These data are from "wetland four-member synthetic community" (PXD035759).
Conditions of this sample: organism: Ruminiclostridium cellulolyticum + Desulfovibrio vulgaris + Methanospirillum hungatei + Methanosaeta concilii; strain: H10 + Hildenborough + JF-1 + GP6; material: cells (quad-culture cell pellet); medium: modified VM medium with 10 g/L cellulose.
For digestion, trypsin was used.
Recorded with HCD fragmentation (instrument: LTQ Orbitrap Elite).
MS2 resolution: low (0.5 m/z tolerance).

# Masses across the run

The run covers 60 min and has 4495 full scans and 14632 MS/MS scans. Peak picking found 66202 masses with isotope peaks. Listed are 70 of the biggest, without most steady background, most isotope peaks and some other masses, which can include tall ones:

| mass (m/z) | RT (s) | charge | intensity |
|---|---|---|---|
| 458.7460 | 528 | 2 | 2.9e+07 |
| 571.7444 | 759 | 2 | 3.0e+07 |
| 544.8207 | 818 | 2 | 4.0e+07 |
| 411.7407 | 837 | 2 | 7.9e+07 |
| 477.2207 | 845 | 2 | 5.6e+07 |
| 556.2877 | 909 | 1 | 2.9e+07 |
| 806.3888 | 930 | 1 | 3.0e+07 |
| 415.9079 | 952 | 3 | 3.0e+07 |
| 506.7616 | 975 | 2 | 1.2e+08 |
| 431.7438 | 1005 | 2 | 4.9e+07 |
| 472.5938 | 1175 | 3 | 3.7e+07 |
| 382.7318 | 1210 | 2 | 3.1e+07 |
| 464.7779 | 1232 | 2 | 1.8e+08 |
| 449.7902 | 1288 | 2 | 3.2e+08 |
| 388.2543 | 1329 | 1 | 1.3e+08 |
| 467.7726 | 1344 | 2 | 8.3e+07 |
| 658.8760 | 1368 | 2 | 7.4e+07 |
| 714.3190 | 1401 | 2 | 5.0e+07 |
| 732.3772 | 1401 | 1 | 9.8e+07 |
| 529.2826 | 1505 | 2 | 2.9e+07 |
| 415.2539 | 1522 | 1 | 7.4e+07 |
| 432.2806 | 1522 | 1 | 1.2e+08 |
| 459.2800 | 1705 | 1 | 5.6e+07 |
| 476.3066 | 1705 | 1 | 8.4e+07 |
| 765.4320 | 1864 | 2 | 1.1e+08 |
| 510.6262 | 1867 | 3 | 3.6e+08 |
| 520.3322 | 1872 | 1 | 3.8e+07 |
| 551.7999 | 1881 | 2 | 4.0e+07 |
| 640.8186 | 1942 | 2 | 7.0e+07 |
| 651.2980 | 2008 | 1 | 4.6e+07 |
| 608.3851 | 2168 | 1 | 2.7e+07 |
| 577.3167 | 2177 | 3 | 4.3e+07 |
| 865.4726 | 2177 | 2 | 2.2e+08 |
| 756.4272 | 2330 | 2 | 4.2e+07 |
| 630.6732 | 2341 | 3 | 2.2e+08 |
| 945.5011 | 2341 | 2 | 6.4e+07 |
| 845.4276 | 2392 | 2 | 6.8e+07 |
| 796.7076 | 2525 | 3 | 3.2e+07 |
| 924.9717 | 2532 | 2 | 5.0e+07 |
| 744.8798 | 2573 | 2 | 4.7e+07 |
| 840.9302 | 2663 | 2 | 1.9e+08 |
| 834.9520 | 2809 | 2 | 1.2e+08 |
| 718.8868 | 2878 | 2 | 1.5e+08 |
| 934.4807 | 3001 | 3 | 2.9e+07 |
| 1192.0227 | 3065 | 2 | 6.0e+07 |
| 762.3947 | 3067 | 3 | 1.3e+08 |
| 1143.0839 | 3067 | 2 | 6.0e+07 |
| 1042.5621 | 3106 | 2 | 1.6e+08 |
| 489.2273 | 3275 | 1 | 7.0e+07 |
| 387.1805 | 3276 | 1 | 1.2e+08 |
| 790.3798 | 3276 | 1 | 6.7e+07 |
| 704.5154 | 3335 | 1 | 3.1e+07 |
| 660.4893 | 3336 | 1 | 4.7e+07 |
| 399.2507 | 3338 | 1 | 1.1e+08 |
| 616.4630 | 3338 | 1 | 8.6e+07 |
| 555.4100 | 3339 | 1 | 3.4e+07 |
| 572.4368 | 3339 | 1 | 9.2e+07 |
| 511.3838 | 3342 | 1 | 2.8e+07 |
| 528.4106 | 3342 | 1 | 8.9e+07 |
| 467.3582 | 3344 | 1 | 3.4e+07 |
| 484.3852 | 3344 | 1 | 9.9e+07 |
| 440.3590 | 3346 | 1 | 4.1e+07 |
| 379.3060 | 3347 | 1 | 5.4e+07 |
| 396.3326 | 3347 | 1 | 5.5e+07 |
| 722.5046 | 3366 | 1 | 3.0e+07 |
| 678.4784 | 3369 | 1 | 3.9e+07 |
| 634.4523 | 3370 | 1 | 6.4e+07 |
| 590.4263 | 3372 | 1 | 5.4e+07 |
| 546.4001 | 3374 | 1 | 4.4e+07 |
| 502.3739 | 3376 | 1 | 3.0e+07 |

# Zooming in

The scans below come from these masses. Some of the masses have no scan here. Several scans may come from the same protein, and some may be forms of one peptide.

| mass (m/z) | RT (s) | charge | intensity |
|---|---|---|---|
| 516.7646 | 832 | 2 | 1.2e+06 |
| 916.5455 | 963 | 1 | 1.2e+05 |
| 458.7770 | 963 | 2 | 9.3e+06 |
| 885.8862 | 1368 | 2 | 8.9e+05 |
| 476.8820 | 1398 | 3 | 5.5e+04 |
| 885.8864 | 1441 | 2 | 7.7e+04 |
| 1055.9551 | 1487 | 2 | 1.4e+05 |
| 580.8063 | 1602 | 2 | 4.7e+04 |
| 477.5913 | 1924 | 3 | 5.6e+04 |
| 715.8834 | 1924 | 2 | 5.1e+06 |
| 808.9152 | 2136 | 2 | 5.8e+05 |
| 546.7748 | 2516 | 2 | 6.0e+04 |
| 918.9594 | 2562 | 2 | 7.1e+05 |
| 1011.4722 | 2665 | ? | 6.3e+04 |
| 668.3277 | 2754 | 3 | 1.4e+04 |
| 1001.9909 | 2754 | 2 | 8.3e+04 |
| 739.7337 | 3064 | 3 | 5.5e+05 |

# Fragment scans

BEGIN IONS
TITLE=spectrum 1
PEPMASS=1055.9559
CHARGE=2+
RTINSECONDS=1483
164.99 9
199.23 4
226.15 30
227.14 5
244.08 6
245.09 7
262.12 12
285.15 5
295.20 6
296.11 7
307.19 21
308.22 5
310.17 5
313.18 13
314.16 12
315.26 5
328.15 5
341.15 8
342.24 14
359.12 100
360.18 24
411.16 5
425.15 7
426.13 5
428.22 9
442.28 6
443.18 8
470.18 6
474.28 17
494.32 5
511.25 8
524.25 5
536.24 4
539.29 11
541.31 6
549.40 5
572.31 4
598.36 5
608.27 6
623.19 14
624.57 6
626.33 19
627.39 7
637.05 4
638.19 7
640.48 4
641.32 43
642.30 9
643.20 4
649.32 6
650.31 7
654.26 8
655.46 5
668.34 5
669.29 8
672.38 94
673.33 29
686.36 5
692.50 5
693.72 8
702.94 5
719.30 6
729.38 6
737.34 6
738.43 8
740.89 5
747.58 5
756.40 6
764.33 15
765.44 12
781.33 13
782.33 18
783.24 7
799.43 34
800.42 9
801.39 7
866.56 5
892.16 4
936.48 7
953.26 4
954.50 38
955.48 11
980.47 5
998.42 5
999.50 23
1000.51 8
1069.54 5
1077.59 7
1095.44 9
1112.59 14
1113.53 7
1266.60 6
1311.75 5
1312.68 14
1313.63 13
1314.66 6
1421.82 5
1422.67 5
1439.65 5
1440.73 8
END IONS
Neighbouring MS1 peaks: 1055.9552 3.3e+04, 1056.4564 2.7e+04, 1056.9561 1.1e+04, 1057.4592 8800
ID: LDGSNPTNPTDPTEPTDPQD (confidence 0.90)
Source protein: Probable pectate lyase C (Ccel_2243, B8I4T1)
What each peak is: 262.12 = y(2), 359.12 = y(3), 474.28 = y(4), 672.38 = y(6), 801.39 = y(7), 999.50 = y(9), 1312.68 = y(12), 799.43 = b(8), 1112.59 = b(11), 1439.65 = b(14), 244.08 = y(2)-18, 245.09 = y(2)-17, 341.15 = y(3)-18, 342.24 = y(3)-17, 654.26 = y(6)-18, 470.18 = b(5)-17, 668.34 = b(7)-17, 781.33 = b(8)-18, 782.33 = b(8)-17, 980.47 = b(10)-17, 1095.44 = b(11)-17, 1422.67 = b(14)-17, 360.18 = y(3) M+1, 673.33 = y(6) M+1, 783.24 = b(8)-17 M+1, 800.42 = b(8) M+1, 1000.51 = y(9) M+1, 1113.53 = b(11) M+1, 1313.63 = y(12) M+1

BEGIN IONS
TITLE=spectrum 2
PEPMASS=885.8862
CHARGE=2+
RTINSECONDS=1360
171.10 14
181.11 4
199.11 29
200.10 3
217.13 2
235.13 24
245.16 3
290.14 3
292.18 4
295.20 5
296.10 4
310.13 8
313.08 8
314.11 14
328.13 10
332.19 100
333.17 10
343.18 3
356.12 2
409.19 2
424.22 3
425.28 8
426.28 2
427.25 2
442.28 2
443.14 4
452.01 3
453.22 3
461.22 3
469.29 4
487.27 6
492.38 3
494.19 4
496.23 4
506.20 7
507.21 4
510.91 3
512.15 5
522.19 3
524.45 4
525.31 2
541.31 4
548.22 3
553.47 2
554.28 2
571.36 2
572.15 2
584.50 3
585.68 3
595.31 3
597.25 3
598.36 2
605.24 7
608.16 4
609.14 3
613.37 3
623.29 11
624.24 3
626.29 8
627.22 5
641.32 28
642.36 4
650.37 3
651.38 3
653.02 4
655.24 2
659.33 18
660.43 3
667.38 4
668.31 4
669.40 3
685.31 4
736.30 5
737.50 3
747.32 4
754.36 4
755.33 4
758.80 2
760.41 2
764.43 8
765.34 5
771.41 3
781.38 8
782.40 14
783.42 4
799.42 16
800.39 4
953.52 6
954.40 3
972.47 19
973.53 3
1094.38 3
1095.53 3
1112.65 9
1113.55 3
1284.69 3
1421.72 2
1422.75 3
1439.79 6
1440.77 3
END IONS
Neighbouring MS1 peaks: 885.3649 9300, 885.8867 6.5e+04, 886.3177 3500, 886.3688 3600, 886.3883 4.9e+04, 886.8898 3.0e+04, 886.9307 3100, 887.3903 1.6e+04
Against scan 1, this peptide measures about 340.14 Da lighter. Shared peaks include scan 1's b(8), b(11) and b(14). Shifted by that mass: that scan's y(6) to 332.19 (y(3) here), y(7) to 461.22 (y(4) here), y(9) to 659.33 (y(6) here), y(12) to 972.47 (y(9) here).
ID: LDGSNPTNPTDPTEPTD (confidence 0.99)
Source protein: Probable pectate lyase C (Ccel_2243, B8I4T1)
What each peak is: 235.13 = y(2), 332.19 = y(3), 461.22 = y(4), 659.33 = y(6), 972.47 = y(9), 1284.69 = y(12), 487.27 = b(5), 685.31 = b(7), 799.42 = b(8), 1112.65 = b(11), 1439.79 = b(14), 217.13 = y(2)-18, 314.11 = y(3)-18, 641.32 = y(6)-18, 469.29 = b(5)-18, 667.38 = b(7)-18, 781.38 = b(8)-18, 782.40 = b(8)-17, 1421.72 = b(14)-18, 1422.75 = b(14)-17, 771.41 = a(8), 660.43 = y(6) M+1, 783.42 = b(8)-17 M+1, 800.39 = b(8) M+1, 973.53 = y(9) M+1, 1113.55 = b(11) M+1, 1440.77 = b(14) M+1

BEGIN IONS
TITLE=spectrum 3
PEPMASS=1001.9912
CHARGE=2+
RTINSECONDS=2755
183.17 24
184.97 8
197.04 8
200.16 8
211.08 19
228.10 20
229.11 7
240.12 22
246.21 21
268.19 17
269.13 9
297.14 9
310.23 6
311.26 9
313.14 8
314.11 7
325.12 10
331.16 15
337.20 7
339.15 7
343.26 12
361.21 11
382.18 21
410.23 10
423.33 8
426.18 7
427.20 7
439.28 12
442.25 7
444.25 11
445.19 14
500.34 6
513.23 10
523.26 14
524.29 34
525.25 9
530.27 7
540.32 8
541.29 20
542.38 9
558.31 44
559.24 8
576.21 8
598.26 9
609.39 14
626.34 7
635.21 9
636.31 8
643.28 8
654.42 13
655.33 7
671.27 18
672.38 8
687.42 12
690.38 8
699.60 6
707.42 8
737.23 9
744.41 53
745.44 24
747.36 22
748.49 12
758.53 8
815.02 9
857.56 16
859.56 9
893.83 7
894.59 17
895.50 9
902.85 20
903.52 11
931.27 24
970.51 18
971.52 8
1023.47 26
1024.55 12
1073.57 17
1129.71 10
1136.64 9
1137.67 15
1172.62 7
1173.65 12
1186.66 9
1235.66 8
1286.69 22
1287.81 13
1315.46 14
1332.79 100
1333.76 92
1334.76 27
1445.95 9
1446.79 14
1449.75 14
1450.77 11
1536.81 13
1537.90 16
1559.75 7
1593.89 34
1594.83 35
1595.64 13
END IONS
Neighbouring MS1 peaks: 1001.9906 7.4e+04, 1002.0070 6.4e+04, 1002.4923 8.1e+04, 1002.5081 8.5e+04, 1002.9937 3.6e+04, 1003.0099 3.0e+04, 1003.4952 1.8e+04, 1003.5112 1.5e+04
ID: AAGPIGSYNSDLIGYYDVK (confidence 0.99)
Source protein: Probable pectate lyase C (Ccel_2243, B8I4T1)
What each peak is: 246.21 = y(2), 361.21 = y(3), 524.29 = y(4), 687.42 = y(5), 744.41 = y(6), 857.56 = y(7), 970.51 = y(8), 1172.62 = y(10), 1286.69 = y(11), 1449.75 = y(12), 1536.81 = y(13), 1593.89 = y(14), 931.27 = y(17)^2, 200.16 = b(3), 297.14 = b(4), 410.23 = b(5), 343.26 = y(3)-18, 382.18 = a(5), 439.28 = a(6), 525.25 = y(4) M+1, 745.44 = y(6) M+1, 971.52 = y(8) M+1, 1287.81 = y(11) M+1, 1450.77 = y(12) M+1, 1594.83 = y(14) M+1

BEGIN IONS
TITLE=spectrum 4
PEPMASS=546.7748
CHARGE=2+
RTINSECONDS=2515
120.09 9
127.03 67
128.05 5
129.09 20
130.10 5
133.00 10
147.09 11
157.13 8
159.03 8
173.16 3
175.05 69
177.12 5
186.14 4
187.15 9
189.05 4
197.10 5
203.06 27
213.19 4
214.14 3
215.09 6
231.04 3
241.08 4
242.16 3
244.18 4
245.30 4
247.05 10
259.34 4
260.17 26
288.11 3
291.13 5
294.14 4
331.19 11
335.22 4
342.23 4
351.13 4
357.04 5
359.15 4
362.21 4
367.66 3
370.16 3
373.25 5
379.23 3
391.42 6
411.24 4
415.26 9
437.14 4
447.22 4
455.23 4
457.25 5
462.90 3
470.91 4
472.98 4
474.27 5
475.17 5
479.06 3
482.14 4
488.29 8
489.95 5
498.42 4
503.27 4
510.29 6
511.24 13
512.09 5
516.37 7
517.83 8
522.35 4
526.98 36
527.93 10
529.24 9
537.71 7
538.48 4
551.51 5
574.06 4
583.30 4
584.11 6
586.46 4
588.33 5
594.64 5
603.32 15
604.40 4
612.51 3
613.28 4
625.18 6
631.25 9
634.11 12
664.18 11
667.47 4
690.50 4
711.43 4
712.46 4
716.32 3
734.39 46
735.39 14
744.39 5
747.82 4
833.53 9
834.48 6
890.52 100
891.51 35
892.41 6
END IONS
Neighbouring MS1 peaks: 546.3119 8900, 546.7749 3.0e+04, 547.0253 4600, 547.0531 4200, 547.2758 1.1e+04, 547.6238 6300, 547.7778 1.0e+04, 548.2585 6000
ID: AMGVMDDLLK (confidence 0.99)
Source protein: Endonuclease/exonuclease/phosphatase (Ccel_1812, B8I319)
What each peak is: 147.09 = y(1), 373.25 = y(3), 488.29 = y(4), 603.32 = y(5), 734.39 = y(6), 833.53 = y(7), 890.52 = y(8), 511.24 = y(9)^2, 203.06 = b(2), 359.15 = b(4), 129.09 = y(1)-18, 175.05 = a(2), 331.19 = a(4), 260.17 = b(3) or y(2), 604.40 = y(5) M+1, 735.39 = y(6) M+1, 834.48 = y(7) M+1, 891.51 = y(8) M+1

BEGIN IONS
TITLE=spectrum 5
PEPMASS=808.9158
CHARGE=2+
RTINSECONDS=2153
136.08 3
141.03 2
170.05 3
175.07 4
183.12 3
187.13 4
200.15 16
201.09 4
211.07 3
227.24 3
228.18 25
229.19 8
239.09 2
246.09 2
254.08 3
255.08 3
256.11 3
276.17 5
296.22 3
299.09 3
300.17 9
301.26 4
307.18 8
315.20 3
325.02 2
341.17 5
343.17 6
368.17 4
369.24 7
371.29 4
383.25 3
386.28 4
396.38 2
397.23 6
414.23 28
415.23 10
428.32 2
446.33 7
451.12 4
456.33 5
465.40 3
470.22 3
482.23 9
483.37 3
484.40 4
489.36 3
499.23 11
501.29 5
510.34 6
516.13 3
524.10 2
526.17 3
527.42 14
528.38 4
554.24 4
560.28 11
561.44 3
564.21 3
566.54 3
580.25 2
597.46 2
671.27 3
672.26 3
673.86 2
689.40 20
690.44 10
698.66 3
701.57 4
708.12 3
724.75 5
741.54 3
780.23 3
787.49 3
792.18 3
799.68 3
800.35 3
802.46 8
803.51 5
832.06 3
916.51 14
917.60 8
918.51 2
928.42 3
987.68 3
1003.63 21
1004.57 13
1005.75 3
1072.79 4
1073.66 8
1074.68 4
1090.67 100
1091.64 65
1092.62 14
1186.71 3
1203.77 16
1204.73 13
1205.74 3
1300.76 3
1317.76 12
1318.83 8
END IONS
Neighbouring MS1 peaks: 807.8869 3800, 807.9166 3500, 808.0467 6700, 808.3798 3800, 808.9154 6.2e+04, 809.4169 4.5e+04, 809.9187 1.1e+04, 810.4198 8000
ID: ADINISSNIENGITR (confidence 0.99)
Source protein: SH3 type 3 domain protein (Ccel_1893, B8I398)
What each peak is: 175.07 = y(1), 276.17 = y(2), 446.33 = y(4), 560.28 = y(5), 689.40 = y(6), 802.46 = y(7), 916.51 = y(8), 1003.63 = y(9), 1090.67 = y(10), 1203.77 = y(11), 1317.76 = y(12), 187.13 = b(2), 300.17 = b(3), 414.23 = b(4), 527.42 = b(5), 928.42 = b(9), 371.29 = y(3)-18, 428.32 = y(4)-18, 1186.71 = y(11)-17, 1300.76 = y(12)-17, 397.23 = b(4)-17, 510.34 = b(5)-17, 386.28 = a(4), 499.23 = a(5), 415.23 = b(4) M+1, 528.38 = b(5) M+1, 561.44 = y(5) M+1, 690.44 = y(6) M+1, 803.51 = y(7) M+1, 917.60 = y(8) M+1, 1004.57 = y(9) M+1, 1091.64 = y(10) M+1, 1204.73 = y(11) M+1, 1318.83 = y(12) M+1

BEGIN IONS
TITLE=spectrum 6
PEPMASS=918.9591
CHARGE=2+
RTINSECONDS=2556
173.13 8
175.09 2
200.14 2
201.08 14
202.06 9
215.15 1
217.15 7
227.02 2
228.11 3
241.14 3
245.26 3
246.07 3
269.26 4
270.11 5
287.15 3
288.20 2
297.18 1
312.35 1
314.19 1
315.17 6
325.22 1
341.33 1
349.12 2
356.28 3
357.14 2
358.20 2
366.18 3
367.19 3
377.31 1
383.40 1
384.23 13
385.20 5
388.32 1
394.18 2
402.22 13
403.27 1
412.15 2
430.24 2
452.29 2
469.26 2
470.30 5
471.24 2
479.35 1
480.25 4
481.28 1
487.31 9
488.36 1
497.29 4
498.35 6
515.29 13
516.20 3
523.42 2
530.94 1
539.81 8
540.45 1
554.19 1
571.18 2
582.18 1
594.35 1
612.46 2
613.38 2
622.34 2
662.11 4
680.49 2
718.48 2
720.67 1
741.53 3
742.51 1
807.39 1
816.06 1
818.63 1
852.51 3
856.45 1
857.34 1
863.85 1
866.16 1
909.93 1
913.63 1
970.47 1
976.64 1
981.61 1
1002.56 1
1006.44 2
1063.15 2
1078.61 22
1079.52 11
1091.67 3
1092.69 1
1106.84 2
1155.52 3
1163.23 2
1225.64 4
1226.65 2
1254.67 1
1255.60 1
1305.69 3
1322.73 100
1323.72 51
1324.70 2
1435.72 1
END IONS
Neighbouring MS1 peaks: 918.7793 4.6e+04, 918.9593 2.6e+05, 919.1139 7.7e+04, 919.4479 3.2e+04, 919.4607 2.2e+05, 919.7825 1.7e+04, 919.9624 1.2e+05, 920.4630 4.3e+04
ID: SLSNIPFPETENYVAR (confidence 0.99)
Source protein: Lytic transglycosylase catalytic (Ccel_2073, B8I3Y5)
What each peak is: 175.09 = y(1), 852.51 = y(7), 1078.61 = y(9), 539.81 = y(9)^2, 1225.64 = y(10), 613.38 = y(10)^2, 1322.73 = y(11), 662.11 = y(11)^2, 201.08 = b(2), 402.22 = b(4), 515.29 = b(5), 228.11 = y(2)-18, 1305.69 = y(11)-17, 270.11 = b(3)-18, 384.23 = b(4)-18, 497.29 = b(5)-18, 498.35 = b(5)-17, 741.53 = b(7)-18, 173.13 = a(2), 487.31 = a(5), 403.27 = b(4) M+1, 516.20 = b(5) M+1, 1079.52 = y(9) M+1, 1226.65 = y(10) M+1, 1323.72 = y(11) M+1

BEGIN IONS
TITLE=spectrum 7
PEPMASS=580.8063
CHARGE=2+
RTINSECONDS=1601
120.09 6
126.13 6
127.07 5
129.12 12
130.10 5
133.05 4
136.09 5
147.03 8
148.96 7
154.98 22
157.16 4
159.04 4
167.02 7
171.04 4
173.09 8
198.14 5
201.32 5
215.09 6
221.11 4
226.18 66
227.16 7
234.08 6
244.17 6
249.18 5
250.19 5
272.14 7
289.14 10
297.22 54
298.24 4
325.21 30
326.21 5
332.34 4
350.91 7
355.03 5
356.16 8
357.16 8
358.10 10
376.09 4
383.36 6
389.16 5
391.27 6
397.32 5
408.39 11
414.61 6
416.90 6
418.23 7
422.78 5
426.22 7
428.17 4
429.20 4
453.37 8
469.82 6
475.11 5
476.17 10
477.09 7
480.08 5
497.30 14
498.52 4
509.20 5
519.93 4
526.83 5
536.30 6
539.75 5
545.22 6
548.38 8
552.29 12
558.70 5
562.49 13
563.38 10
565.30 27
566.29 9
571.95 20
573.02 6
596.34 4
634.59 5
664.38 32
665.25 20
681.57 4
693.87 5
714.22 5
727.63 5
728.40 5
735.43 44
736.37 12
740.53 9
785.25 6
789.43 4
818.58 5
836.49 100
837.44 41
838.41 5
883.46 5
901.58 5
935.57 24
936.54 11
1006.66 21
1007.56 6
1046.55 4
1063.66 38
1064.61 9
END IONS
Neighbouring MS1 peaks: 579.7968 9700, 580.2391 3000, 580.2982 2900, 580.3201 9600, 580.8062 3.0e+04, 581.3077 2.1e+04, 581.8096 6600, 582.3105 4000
ID: PGAVTAVFENR (confidence 0.99)
Source protein: Polypeptide-transport-associated domain protein FtsQ-type (Ccel_2067, B8I3Y0)
What each peak is: 289.14 = y(2), 418.23 = y(3), 565.30 = y(4), 664.38 = y(5), 735.43 = y(6), 836.49 = y(7), 935.57 = y(8), 1006.66 = y(9), 1063.66 = y(10), 154.98 = b(2), 226.18 = b(3), 325.21 = b(4), 426.22 = b(5), 497.30 = b(6), 596.34 = b(7), 157.16 = y(1)-18, 272.14 = y(2)-17, 548.38 = y(4)-17, 1046.55 = y(10)-17, 198.14 = a(3), 297.22 = a(4), 571.95 = precursor-18^2, 120.09 = immonium F, 566.29 = y(4) M+1, 736.37 = y(6) M+1, 837.44 = y(7) M+1, 936.54 = y(8) M+1, 1007.56 = y(9) M+1, 1064.61 = y(10) M+1

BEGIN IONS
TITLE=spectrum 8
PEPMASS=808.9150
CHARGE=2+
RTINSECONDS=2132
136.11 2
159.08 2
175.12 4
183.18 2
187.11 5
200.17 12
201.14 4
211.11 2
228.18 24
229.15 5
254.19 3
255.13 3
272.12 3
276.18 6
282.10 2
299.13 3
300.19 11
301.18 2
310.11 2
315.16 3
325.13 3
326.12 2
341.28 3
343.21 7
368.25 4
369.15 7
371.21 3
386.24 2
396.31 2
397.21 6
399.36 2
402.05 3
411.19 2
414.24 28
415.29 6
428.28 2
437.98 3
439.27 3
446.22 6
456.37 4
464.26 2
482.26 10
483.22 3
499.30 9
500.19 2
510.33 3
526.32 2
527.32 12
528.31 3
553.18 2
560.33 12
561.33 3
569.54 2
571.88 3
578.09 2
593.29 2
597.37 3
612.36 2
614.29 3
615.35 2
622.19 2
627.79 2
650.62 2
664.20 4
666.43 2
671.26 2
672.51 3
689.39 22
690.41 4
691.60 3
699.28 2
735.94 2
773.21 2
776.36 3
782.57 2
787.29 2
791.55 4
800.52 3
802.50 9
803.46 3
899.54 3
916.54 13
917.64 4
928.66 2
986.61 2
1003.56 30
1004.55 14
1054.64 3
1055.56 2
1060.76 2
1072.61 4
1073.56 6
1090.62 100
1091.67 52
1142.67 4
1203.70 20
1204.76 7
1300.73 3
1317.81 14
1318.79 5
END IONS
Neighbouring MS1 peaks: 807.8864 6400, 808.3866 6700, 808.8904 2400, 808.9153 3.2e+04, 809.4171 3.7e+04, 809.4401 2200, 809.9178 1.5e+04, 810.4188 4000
Same precursor as scan 5 and at about the same time. Shared peaks include that scan's y(5), y(6), y(7), y(8), y(9), y(10), y(11) and y(12).
ID: ADINISSNIENGITR (confidence 0.99)
Source protein: SH3 type 3 domain protein (Ccel_1893, B8I398)
What each peak is: 175.12 = y(1), 276.18 = y(2), 446.22 = y(4), 560.33 = y(5), 689.39 = y(6), 802.50 = y(7), 916.54 = y(8), 1003.56 = y(9), 1090.62 = y(10), 1203.70 = y(11), 1317.81 = y(12), 187.11 = b(2), 300.19 = b(3), 414.24 = b(4), 527.32 = b(5), 614.29 = b(6), 428.28 = y(4)-18, 899.54 = y(8)-17, 986.61 = y(9)-17, 1072.61 = y(10)-18, 1073.56 = y(10)-17, 1300.73 = y(12)-17, 397.21 = b(4)-17, 510.33 = b(5)-17, 597.37 = b(6)-17, 159.08 = a(2), 272.12 = a(3), 386.24 = a(4), 499.30 = a(5), 415.29 = b(4) M+1, 528.31 = b(5) M+1, 561.33 = y(5) M+1, 690.41 = y(6) M+1, 803.46 = y(7) M+1, 917.64 = y(8) M+1, 1004.55 = y(9) M+1, 1091.67 = y(10) M+1, 1204.76 = y(11) M+1, 1318.79 = y(12) M+1

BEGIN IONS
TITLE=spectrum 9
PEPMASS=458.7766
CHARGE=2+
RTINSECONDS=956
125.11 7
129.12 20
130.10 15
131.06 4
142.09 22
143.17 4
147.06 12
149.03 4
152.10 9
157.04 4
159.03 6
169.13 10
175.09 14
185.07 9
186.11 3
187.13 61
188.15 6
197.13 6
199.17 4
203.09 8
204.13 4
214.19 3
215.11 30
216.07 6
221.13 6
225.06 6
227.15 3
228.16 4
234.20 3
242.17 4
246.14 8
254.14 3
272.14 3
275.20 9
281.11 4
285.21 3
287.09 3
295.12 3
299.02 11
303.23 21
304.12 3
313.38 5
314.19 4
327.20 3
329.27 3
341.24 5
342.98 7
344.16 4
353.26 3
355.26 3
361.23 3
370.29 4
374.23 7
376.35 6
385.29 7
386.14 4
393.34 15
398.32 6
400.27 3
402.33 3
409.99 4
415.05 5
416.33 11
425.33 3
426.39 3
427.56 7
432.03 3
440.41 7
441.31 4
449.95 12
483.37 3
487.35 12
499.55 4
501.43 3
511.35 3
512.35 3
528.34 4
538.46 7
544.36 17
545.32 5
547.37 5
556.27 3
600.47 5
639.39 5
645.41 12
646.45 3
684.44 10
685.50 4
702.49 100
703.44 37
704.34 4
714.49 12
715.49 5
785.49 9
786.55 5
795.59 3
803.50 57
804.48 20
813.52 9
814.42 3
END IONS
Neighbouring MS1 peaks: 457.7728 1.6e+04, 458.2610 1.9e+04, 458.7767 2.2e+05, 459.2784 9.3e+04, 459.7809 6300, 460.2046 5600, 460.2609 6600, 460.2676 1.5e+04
ID: LTGTGAIGVK (confidence 0.99)
Source protein: Probable pectate lyase C (Ccel_2243, B8I4T1)
What each peak is: 147.06 = y(1), 246.14 = y(2), 303.23 = y(3), 416.33 = y(4), 487.35 = y(5), 544.36 = y(6), 645.41 = y(7), 702.49 = y(8), 803.50 = y(9), 215.11 = b(2), 272.14 = b(3), 129.12 = y(1)-18, 228.16 = y(2)-18, 285.21 = y(3)-18, 398.32 = y(4)-18, 684.44 = y(8)-18, 785.49 = y(9)-18, 197.13 = b(2)-18, 254.14 = b(3)-18, 355.26 = b(4)-18, 483.37 = b(6)-18, 187.13 = a(2), 449.95 = precursor-18^2, 545.32 = y(6) M+1, 646.45 = y(7) M+1, 703.44 = y(8) M+1, 804.48 = y(9) M+1

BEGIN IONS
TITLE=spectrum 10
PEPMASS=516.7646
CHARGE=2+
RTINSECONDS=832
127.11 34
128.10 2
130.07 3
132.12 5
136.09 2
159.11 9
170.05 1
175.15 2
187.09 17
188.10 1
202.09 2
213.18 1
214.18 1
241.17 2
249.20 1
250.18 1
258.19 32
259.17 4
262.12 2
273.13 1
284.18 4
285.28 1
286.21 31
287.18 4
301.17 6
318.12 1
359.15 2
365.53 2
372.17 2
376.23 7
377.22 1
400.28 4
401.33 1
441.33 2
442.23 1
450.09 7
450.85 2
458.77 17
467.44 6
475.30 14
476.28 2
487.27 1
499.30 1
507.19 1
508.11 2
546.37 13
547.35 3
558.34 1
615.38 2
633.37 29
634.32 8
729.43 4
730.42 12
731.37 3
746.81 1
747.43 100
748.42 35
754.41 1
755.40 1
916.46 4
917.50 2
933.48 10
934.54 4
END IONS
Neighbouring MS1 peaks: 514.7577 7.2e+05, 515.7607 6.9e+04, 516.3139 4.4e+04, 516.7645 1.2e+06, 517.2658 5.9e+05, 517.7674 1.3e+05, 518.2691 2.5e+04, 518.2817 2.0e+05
ID: VWNSAVNSR (confidence 0.99)
Source protein: Probable pectate lyase C (Ccel_2243, B8I4T1)
What each peak is: 175.15 = y(1), 376.23 = y(3), 475.30 = y(4), 546.37 = y(5), 633.37 = y(6), 747.43 = y(7), 933.48 = y(8), 467.44 = y(8)^2, 286.21 = b(2), 400.28 = b(3), 729.43 = y(7)-18, 730.42 = y(7)-17, 916.46 = y(8)-17, 258.19 = a(2), 159.11 = immonium W, 377.22 = y(3) M+1, 401.33 = b(3) M+1, 476.28 = y(4) M+1, 547.35 = y(5) M+1, 634.32 = y(6) M+1, 731.37 = y(7)-17 M+1, 748.42 = y(7) M+1, 917.50 = y(8)-17 M+1, 934.54 = y(8) M+1

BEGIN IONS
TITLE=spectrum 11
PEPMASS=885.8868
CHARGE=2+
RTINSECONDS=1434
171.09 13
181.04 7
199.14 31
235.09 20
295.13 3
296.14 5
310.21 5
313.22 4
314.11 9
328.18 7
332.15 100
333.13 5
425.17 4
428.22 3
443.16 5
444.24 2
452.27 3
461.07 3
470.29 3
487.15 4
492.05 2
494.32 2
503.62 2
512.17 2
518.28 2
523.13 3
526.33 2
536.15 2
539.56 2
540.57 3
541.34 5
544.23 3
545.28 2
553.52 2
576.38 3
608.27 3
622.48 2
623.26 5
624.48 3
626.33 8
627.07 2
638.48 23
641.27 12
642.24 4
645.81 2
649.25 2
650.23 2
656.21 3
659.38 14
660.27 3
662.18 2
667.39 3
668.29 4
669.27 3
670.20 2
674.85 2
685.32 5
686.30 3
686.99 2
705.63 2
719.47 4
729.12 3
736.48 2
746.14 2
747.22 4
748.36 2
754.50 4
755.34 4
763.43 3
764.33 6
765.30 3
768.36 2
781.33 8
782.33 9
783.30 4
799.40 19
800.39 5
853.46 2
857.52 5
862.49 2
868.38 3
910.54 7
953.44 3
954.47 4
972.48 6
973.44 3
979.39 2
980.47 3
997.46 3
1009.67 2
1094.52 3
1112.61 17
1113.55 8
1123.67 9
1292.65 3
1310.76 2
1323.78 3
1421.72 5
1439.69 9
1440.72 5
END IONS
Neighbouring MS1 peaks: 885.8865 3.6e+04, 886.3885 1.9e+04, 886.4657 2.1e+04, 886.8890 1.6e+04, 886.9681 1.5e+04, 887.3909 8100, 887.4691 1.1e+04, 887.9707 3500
The same precursor as scan 2. Shared peaks include that scan's b(7), b(8), b(11), b(14), y(2), y(3), y(6) and y(9).
ID: LDGSNPTNPTDPTEPTD (confidence 0.99)
Source protein: Probable pectate lyase C (Ccel_2243, B8I4T1)
What each peak is: 235.09 = y(2), 332.15 = y(3), 659.38 = y(6), 972.48 = y(9), 685.32 = b(7), 799.40 = b(8), 997.46 = b(10), 1112.61 = b(11), 1310.76 = b(13), 1439.69 = b(14), 314.11 = y(3)-18, 544.23 = y(5)-18, 641.27 = y(6)-18, 954.47 = y(9)-18, 470.29 = b(5)-17, 667.39 = b(7)-18, 668.29 = b(7)-17, 781.33 = b(8)-18, 782.33 = b(8)-17, 980.47 = b(10)-17, 1094.52 = b(11)-18, 1292.65 = b(13)-18, 1421.72 = b(14)-18, 642.24 = y(6)-18 M+1, 660.27 = y(6) M+1, 783.30 = b(8)-17 M+1, 800.39 = b(8) M+1, 973.44 = y(9) M+1, 1113.55 = b(11) M+1, 1440.72 = b(14) M+1

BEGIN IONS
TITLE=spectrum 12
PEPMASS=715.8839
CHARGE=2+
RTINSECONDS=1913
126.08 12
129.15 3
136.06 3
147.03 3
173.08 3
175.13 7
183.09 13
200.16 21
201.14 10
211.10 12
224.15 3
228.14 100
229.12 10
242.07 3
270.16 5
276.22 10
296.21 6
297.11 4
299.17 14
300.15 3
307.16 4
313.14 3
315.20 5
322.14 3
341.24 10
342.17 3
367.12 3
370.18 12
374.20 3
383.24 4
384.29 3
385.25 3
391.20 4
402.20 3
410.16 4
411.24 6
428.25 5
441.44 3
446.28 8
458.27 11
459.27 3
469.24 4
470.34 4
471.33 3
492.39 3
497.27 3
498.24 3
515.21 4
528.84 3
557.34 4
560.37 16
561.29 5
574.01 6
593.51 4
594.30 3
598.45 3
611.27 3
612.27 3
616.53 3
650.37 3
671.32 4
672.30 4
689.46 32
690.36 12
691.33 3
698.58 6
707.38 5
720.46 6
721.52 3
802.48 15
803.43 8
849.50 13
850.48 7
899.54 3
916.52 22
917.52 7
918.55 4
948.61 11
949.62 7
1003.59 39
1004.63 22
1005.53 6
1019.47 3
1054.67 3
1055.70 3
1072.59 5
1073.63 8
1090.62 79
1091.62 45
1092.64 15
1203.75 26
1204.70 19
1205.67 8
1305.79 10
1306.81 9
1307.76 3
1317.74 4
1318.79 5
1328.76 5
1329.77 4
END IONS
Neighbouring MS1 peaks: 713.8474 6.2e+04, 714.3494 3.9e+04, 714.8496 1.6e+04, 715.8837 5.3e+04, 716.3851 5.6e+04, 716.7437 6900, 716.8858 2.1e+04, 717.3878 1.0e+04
Compared with scan 8, the neutral mass is about 186.06 Da lighter. Recurring here: scan 8's y(5), y(6), y(7), y(8), y(9), y(10), y(11) and y(12). Moved by the same mass: scan 8's b(4) to 228.14 (b(2) here), b(5) to 341.24 (b(3) here).
ID: INISSNIENGITR (confidence 0.99)
Source protein: SH3 type 3 domain protein (Ccel_1893, B8I398)
What each peak is: 175.13 = y(1), 276.22 = y(2), 446.28 = y(4), 560.37 = y(5), 689.46 = y(6), 802.48 = y(7), 916.52 = y(8), 1003.59 = y(9), 1090.62 = y(10), 1203.75 = y(11), 1317.74 = y(12), 228.14 = b(2), 341.24 = b(3), 671.32 = y(6)-18, 899.54 = y(8)-17, 1072.59 = y(10)-18, 1073.63 = y(10)-17, 211.10 = b(2)-17, 411.24 = b(4)-17, 497.27 = b(5)-18, 498.24 = b(5)-17, 611.27 = b(6)-18, 612.27 = b(6)-17, 200.16 = a(2), 561.29 = y(5) M+1, 690.36 = y(6) M+1, 803.43 = y(7) M+1, 917.52 = y(8) M+1, 1004.63 = y(9) M+1, 1091.62 = y(10) M+1, 1204.70 = y(11) M+1

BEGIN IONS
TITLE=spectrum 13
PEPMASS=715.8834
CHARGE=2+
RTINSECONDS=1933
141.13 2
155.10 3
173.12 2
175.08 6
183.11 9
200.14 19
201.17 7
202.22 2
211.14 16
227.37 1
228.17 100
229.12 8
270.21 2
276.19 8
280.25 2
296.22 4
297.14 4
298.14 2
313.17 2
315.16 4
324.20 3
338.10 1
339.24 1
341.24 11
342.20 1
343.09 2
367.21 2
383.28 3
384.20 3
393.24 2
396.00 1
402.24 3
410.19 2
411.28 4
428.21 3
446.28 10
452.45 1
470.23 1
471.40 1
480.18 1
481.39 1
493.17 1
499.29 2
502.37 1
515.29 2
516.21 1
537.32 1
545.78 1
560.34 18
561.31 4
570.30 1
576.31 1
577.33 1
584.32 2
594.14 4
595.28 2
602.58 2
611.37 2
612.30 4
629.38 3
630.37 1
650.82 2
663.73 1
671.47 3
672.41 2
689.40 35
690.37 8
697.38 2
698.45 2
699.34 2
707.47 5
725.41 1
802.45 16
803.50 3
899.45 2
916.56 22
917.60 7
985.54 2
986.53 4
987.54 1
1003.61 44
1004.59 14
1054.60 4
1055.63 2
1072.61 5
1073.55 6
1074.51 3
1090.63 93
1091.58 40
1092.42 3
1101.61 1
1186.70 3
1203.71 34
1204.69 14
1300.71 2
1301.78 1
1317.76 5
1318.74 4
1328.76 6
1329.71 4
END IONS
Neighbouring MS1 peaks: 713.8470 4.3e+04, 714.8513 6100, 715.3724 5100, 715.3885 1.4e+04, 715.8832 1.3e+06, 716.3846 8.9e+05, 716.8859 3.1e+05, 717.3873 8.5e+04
Same precursor as scan 12 and at about the same time. The peaks in common include scan 12's y(5), y(6), y(7), y(8), y(9), y(10), y(11) and y(12).
ID: INISSNIENGITR (confidence 0.99)
Source protein: SH3 type 3 domain protein (Ccel_1893, B8I398)
What each peak is: 175.08 = y(1), 276.19 = y(2), 446.28 = y(4), 560.34 = y(5), 689.40 = y(6), 802.45 = y(7), 916.56 = y(8), 1003.61 = y(9), 1090.63 = y(10), 1203.71 = y(11), 1317.76 = y(12), 228.17 = b(2), 341.24 = b(3), 629.38 = b(6), 671.47 = y(6)-18, 899.45 = y(8)-17, 986.53 = y(9)-17, 1072.61 = y(10)-18, 1073.55 = y(10)-17, 1186.70 = y(11)-17, 211.14 = b(2)-17, 324.20 = b(3)-17, 410.19 = b(4)-18, 411.28 = b(4)-17, 611.37 = b(6)-18, 612.30 = b(6)-17, 200.14 = a(2), 561.31 = y(5) M+1, 630.37 = b(6) M+1, 690.37 = y(6) M+1, 803.50 = y(7) M+1, 917.60 = y(8) M+1, 987.54 = y(9)-17 M+1, 1004.59 = y(9) M+1, 1074.51 = y(10)-17 M+1, 1091.58 = y(10) M+1, 1204.69 = y(11) M+1, 1318.74 = y(12) M+1

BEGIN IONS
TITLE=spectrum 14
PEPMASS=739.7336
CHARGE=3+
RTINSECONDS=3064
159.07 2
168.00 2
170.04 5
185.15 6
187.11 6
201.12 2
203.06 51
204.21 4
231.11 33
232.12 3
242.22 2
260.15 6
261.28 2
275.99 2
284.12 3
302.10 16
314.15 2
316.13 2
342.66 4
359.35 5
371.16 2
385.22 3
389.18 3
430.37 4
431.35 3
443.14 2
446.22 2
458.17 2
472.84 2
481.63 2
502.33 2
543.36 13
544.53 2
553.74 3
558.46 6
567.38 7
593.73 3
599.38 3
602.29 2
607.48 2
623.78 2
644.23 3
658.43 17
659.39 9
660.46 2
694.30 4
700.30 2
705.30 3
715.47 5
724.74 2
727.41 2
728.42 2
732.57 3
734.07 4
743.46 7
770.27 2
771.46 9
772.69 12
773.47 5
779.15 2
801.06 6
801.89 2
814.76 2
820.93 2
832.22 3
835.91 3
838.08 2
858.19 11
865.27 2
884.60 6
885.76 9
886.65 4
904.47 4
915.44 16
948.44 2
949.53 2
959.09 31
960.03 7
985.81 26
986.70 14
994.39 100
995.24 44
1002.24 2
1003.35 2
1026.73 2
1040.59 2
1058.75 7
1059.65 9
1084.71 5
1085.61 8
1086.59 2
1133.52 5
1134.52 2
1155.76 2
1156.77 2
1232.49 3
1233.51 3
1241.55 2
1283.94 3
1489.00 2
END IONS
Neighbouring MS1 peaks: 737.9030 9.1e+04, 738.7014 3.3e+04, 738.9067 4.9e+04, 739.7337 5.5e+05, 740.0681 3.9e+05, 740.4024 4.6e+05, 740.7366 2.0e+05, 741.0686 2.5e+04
ID: TEASDLDSDKAVTILDLAVLK (confidence 0.98)
Source protein: Probable pectate lyase C (Ccel_2243, B8I4T1)
What each peak is: 260.15 = y(2), 359.35 = y(3), 430.37 = y(4), 543.36 = y(5), 658.43 = y(6), 771.46 = y(7), 884.60 = y(8), 1084.71 = y(10), 1155.76 = y(11), 1283.94 = y(12), 743.46 = y(14)^2, 801.06 = y(15)^2, 915.44 = y(17)^2, 994.39 = y(19)^2, 1058.75 = y(20)^2, 231.11 = b(2), 302.10 = b(3), 389.18 = b(4), 1133.52 = b(11), 567.38 = b(11)^2, 1232.49 = b(12), 838.08 = b(16)^2, 242.22 = y(2)-18, 284.12 = b(3)-18, 371.16 = b(4)-18, 203.06 = a(2), 885.76 = b(17)-18^2 or b(17)-17^2, 985.81 = y(9) or y(19)-17^2, 544.53 = y(5) M+1, 659.39 = y(6) M+1, 1134.52 = b(11) M+1

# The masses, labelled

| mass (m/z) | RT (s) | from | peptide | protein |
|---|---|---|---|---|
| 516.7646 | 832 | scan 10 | VWNSAVNSR | Probable pectate lyase C (B8I4T1) |
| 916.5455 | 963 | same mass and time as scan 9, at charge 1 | LTGTGAIGVK | Probable pectate lyase C (B8I4T1) |
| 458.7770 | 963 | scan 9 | LTGTGAIGVK | Probable pectate lyase C (B8I4T1) |
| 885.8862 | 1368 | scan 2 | LDGSNPTNPTDPTEPTD | Probable pectate lyase C (B8I4T1) |
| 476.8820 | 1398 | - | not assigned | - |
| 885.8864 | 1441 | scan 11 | LDGSNPTNPTDPTEPTD | Probable pectate lyase C (B8I4T1) |
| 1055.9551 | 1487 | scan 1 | LDGSNPTNPTDPTEPTDPQD | Probable pectate lyase C (B8I4T1) |
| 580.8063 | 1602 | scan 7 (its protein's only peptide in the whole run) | PGAVTAVFENR | Polypeptide-transport-associated domain protein FtsQ-type (B8I3Y0) (rests on one peptide) |
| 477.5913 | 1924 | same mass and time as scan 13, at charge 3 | INISSNIENGITR | SH3 type 3 domain protein (B8I398) |
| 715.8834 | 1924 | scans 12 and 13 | INISSNIENGITR | SH3 type 3 domain protein (B8I398) |
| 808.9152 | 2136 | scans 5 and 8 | ADINISSNIENGITR | SH3 type 3 domain protein (B8I398) |
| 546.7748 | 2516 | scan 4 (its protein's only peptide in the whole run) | AMGVMDDLLK | Endonuclease/exonuclease/phosphatase (B8I319) (rests on one peptide) |
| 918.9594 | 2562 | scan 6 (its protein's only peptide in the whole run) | SLSNIPFPETENYVAR | Lytic transglycosylase catalytic (B8I3Y5) (rests on one peptide) |
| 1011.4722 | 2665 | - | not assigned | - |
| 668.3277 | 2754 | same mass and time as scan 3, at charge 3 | AAGPIGSYNSDLIGYYDVK | Probable pectate lyase C (B8I4T1) |
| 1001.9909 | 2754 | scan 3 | AAGPIGSYNSDLIGYYDVK | Probable pectate lyase C (B8I4T1) |
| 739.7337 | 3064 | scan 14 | TEASDLDSDKAVTILDLAVLK | Probable pectate lyase C (B8I4T1) |

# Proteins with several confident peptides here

- Scans 1, 2, 3, 9, 10, 11 and 14: 6 peptides of Probable pectate lyase C (Ccel_2243, B8I4T1). These scans cover residues 89-98, 259-267, 294-312, 360-379 and 416-436 of its 462 residues.
- Scans 5, 8, 12 and 13: 2 peptides of SH3 type 3 domain protein (Ccel_1893, B8I398). These scans cover residues 29-43 of its 111 residues.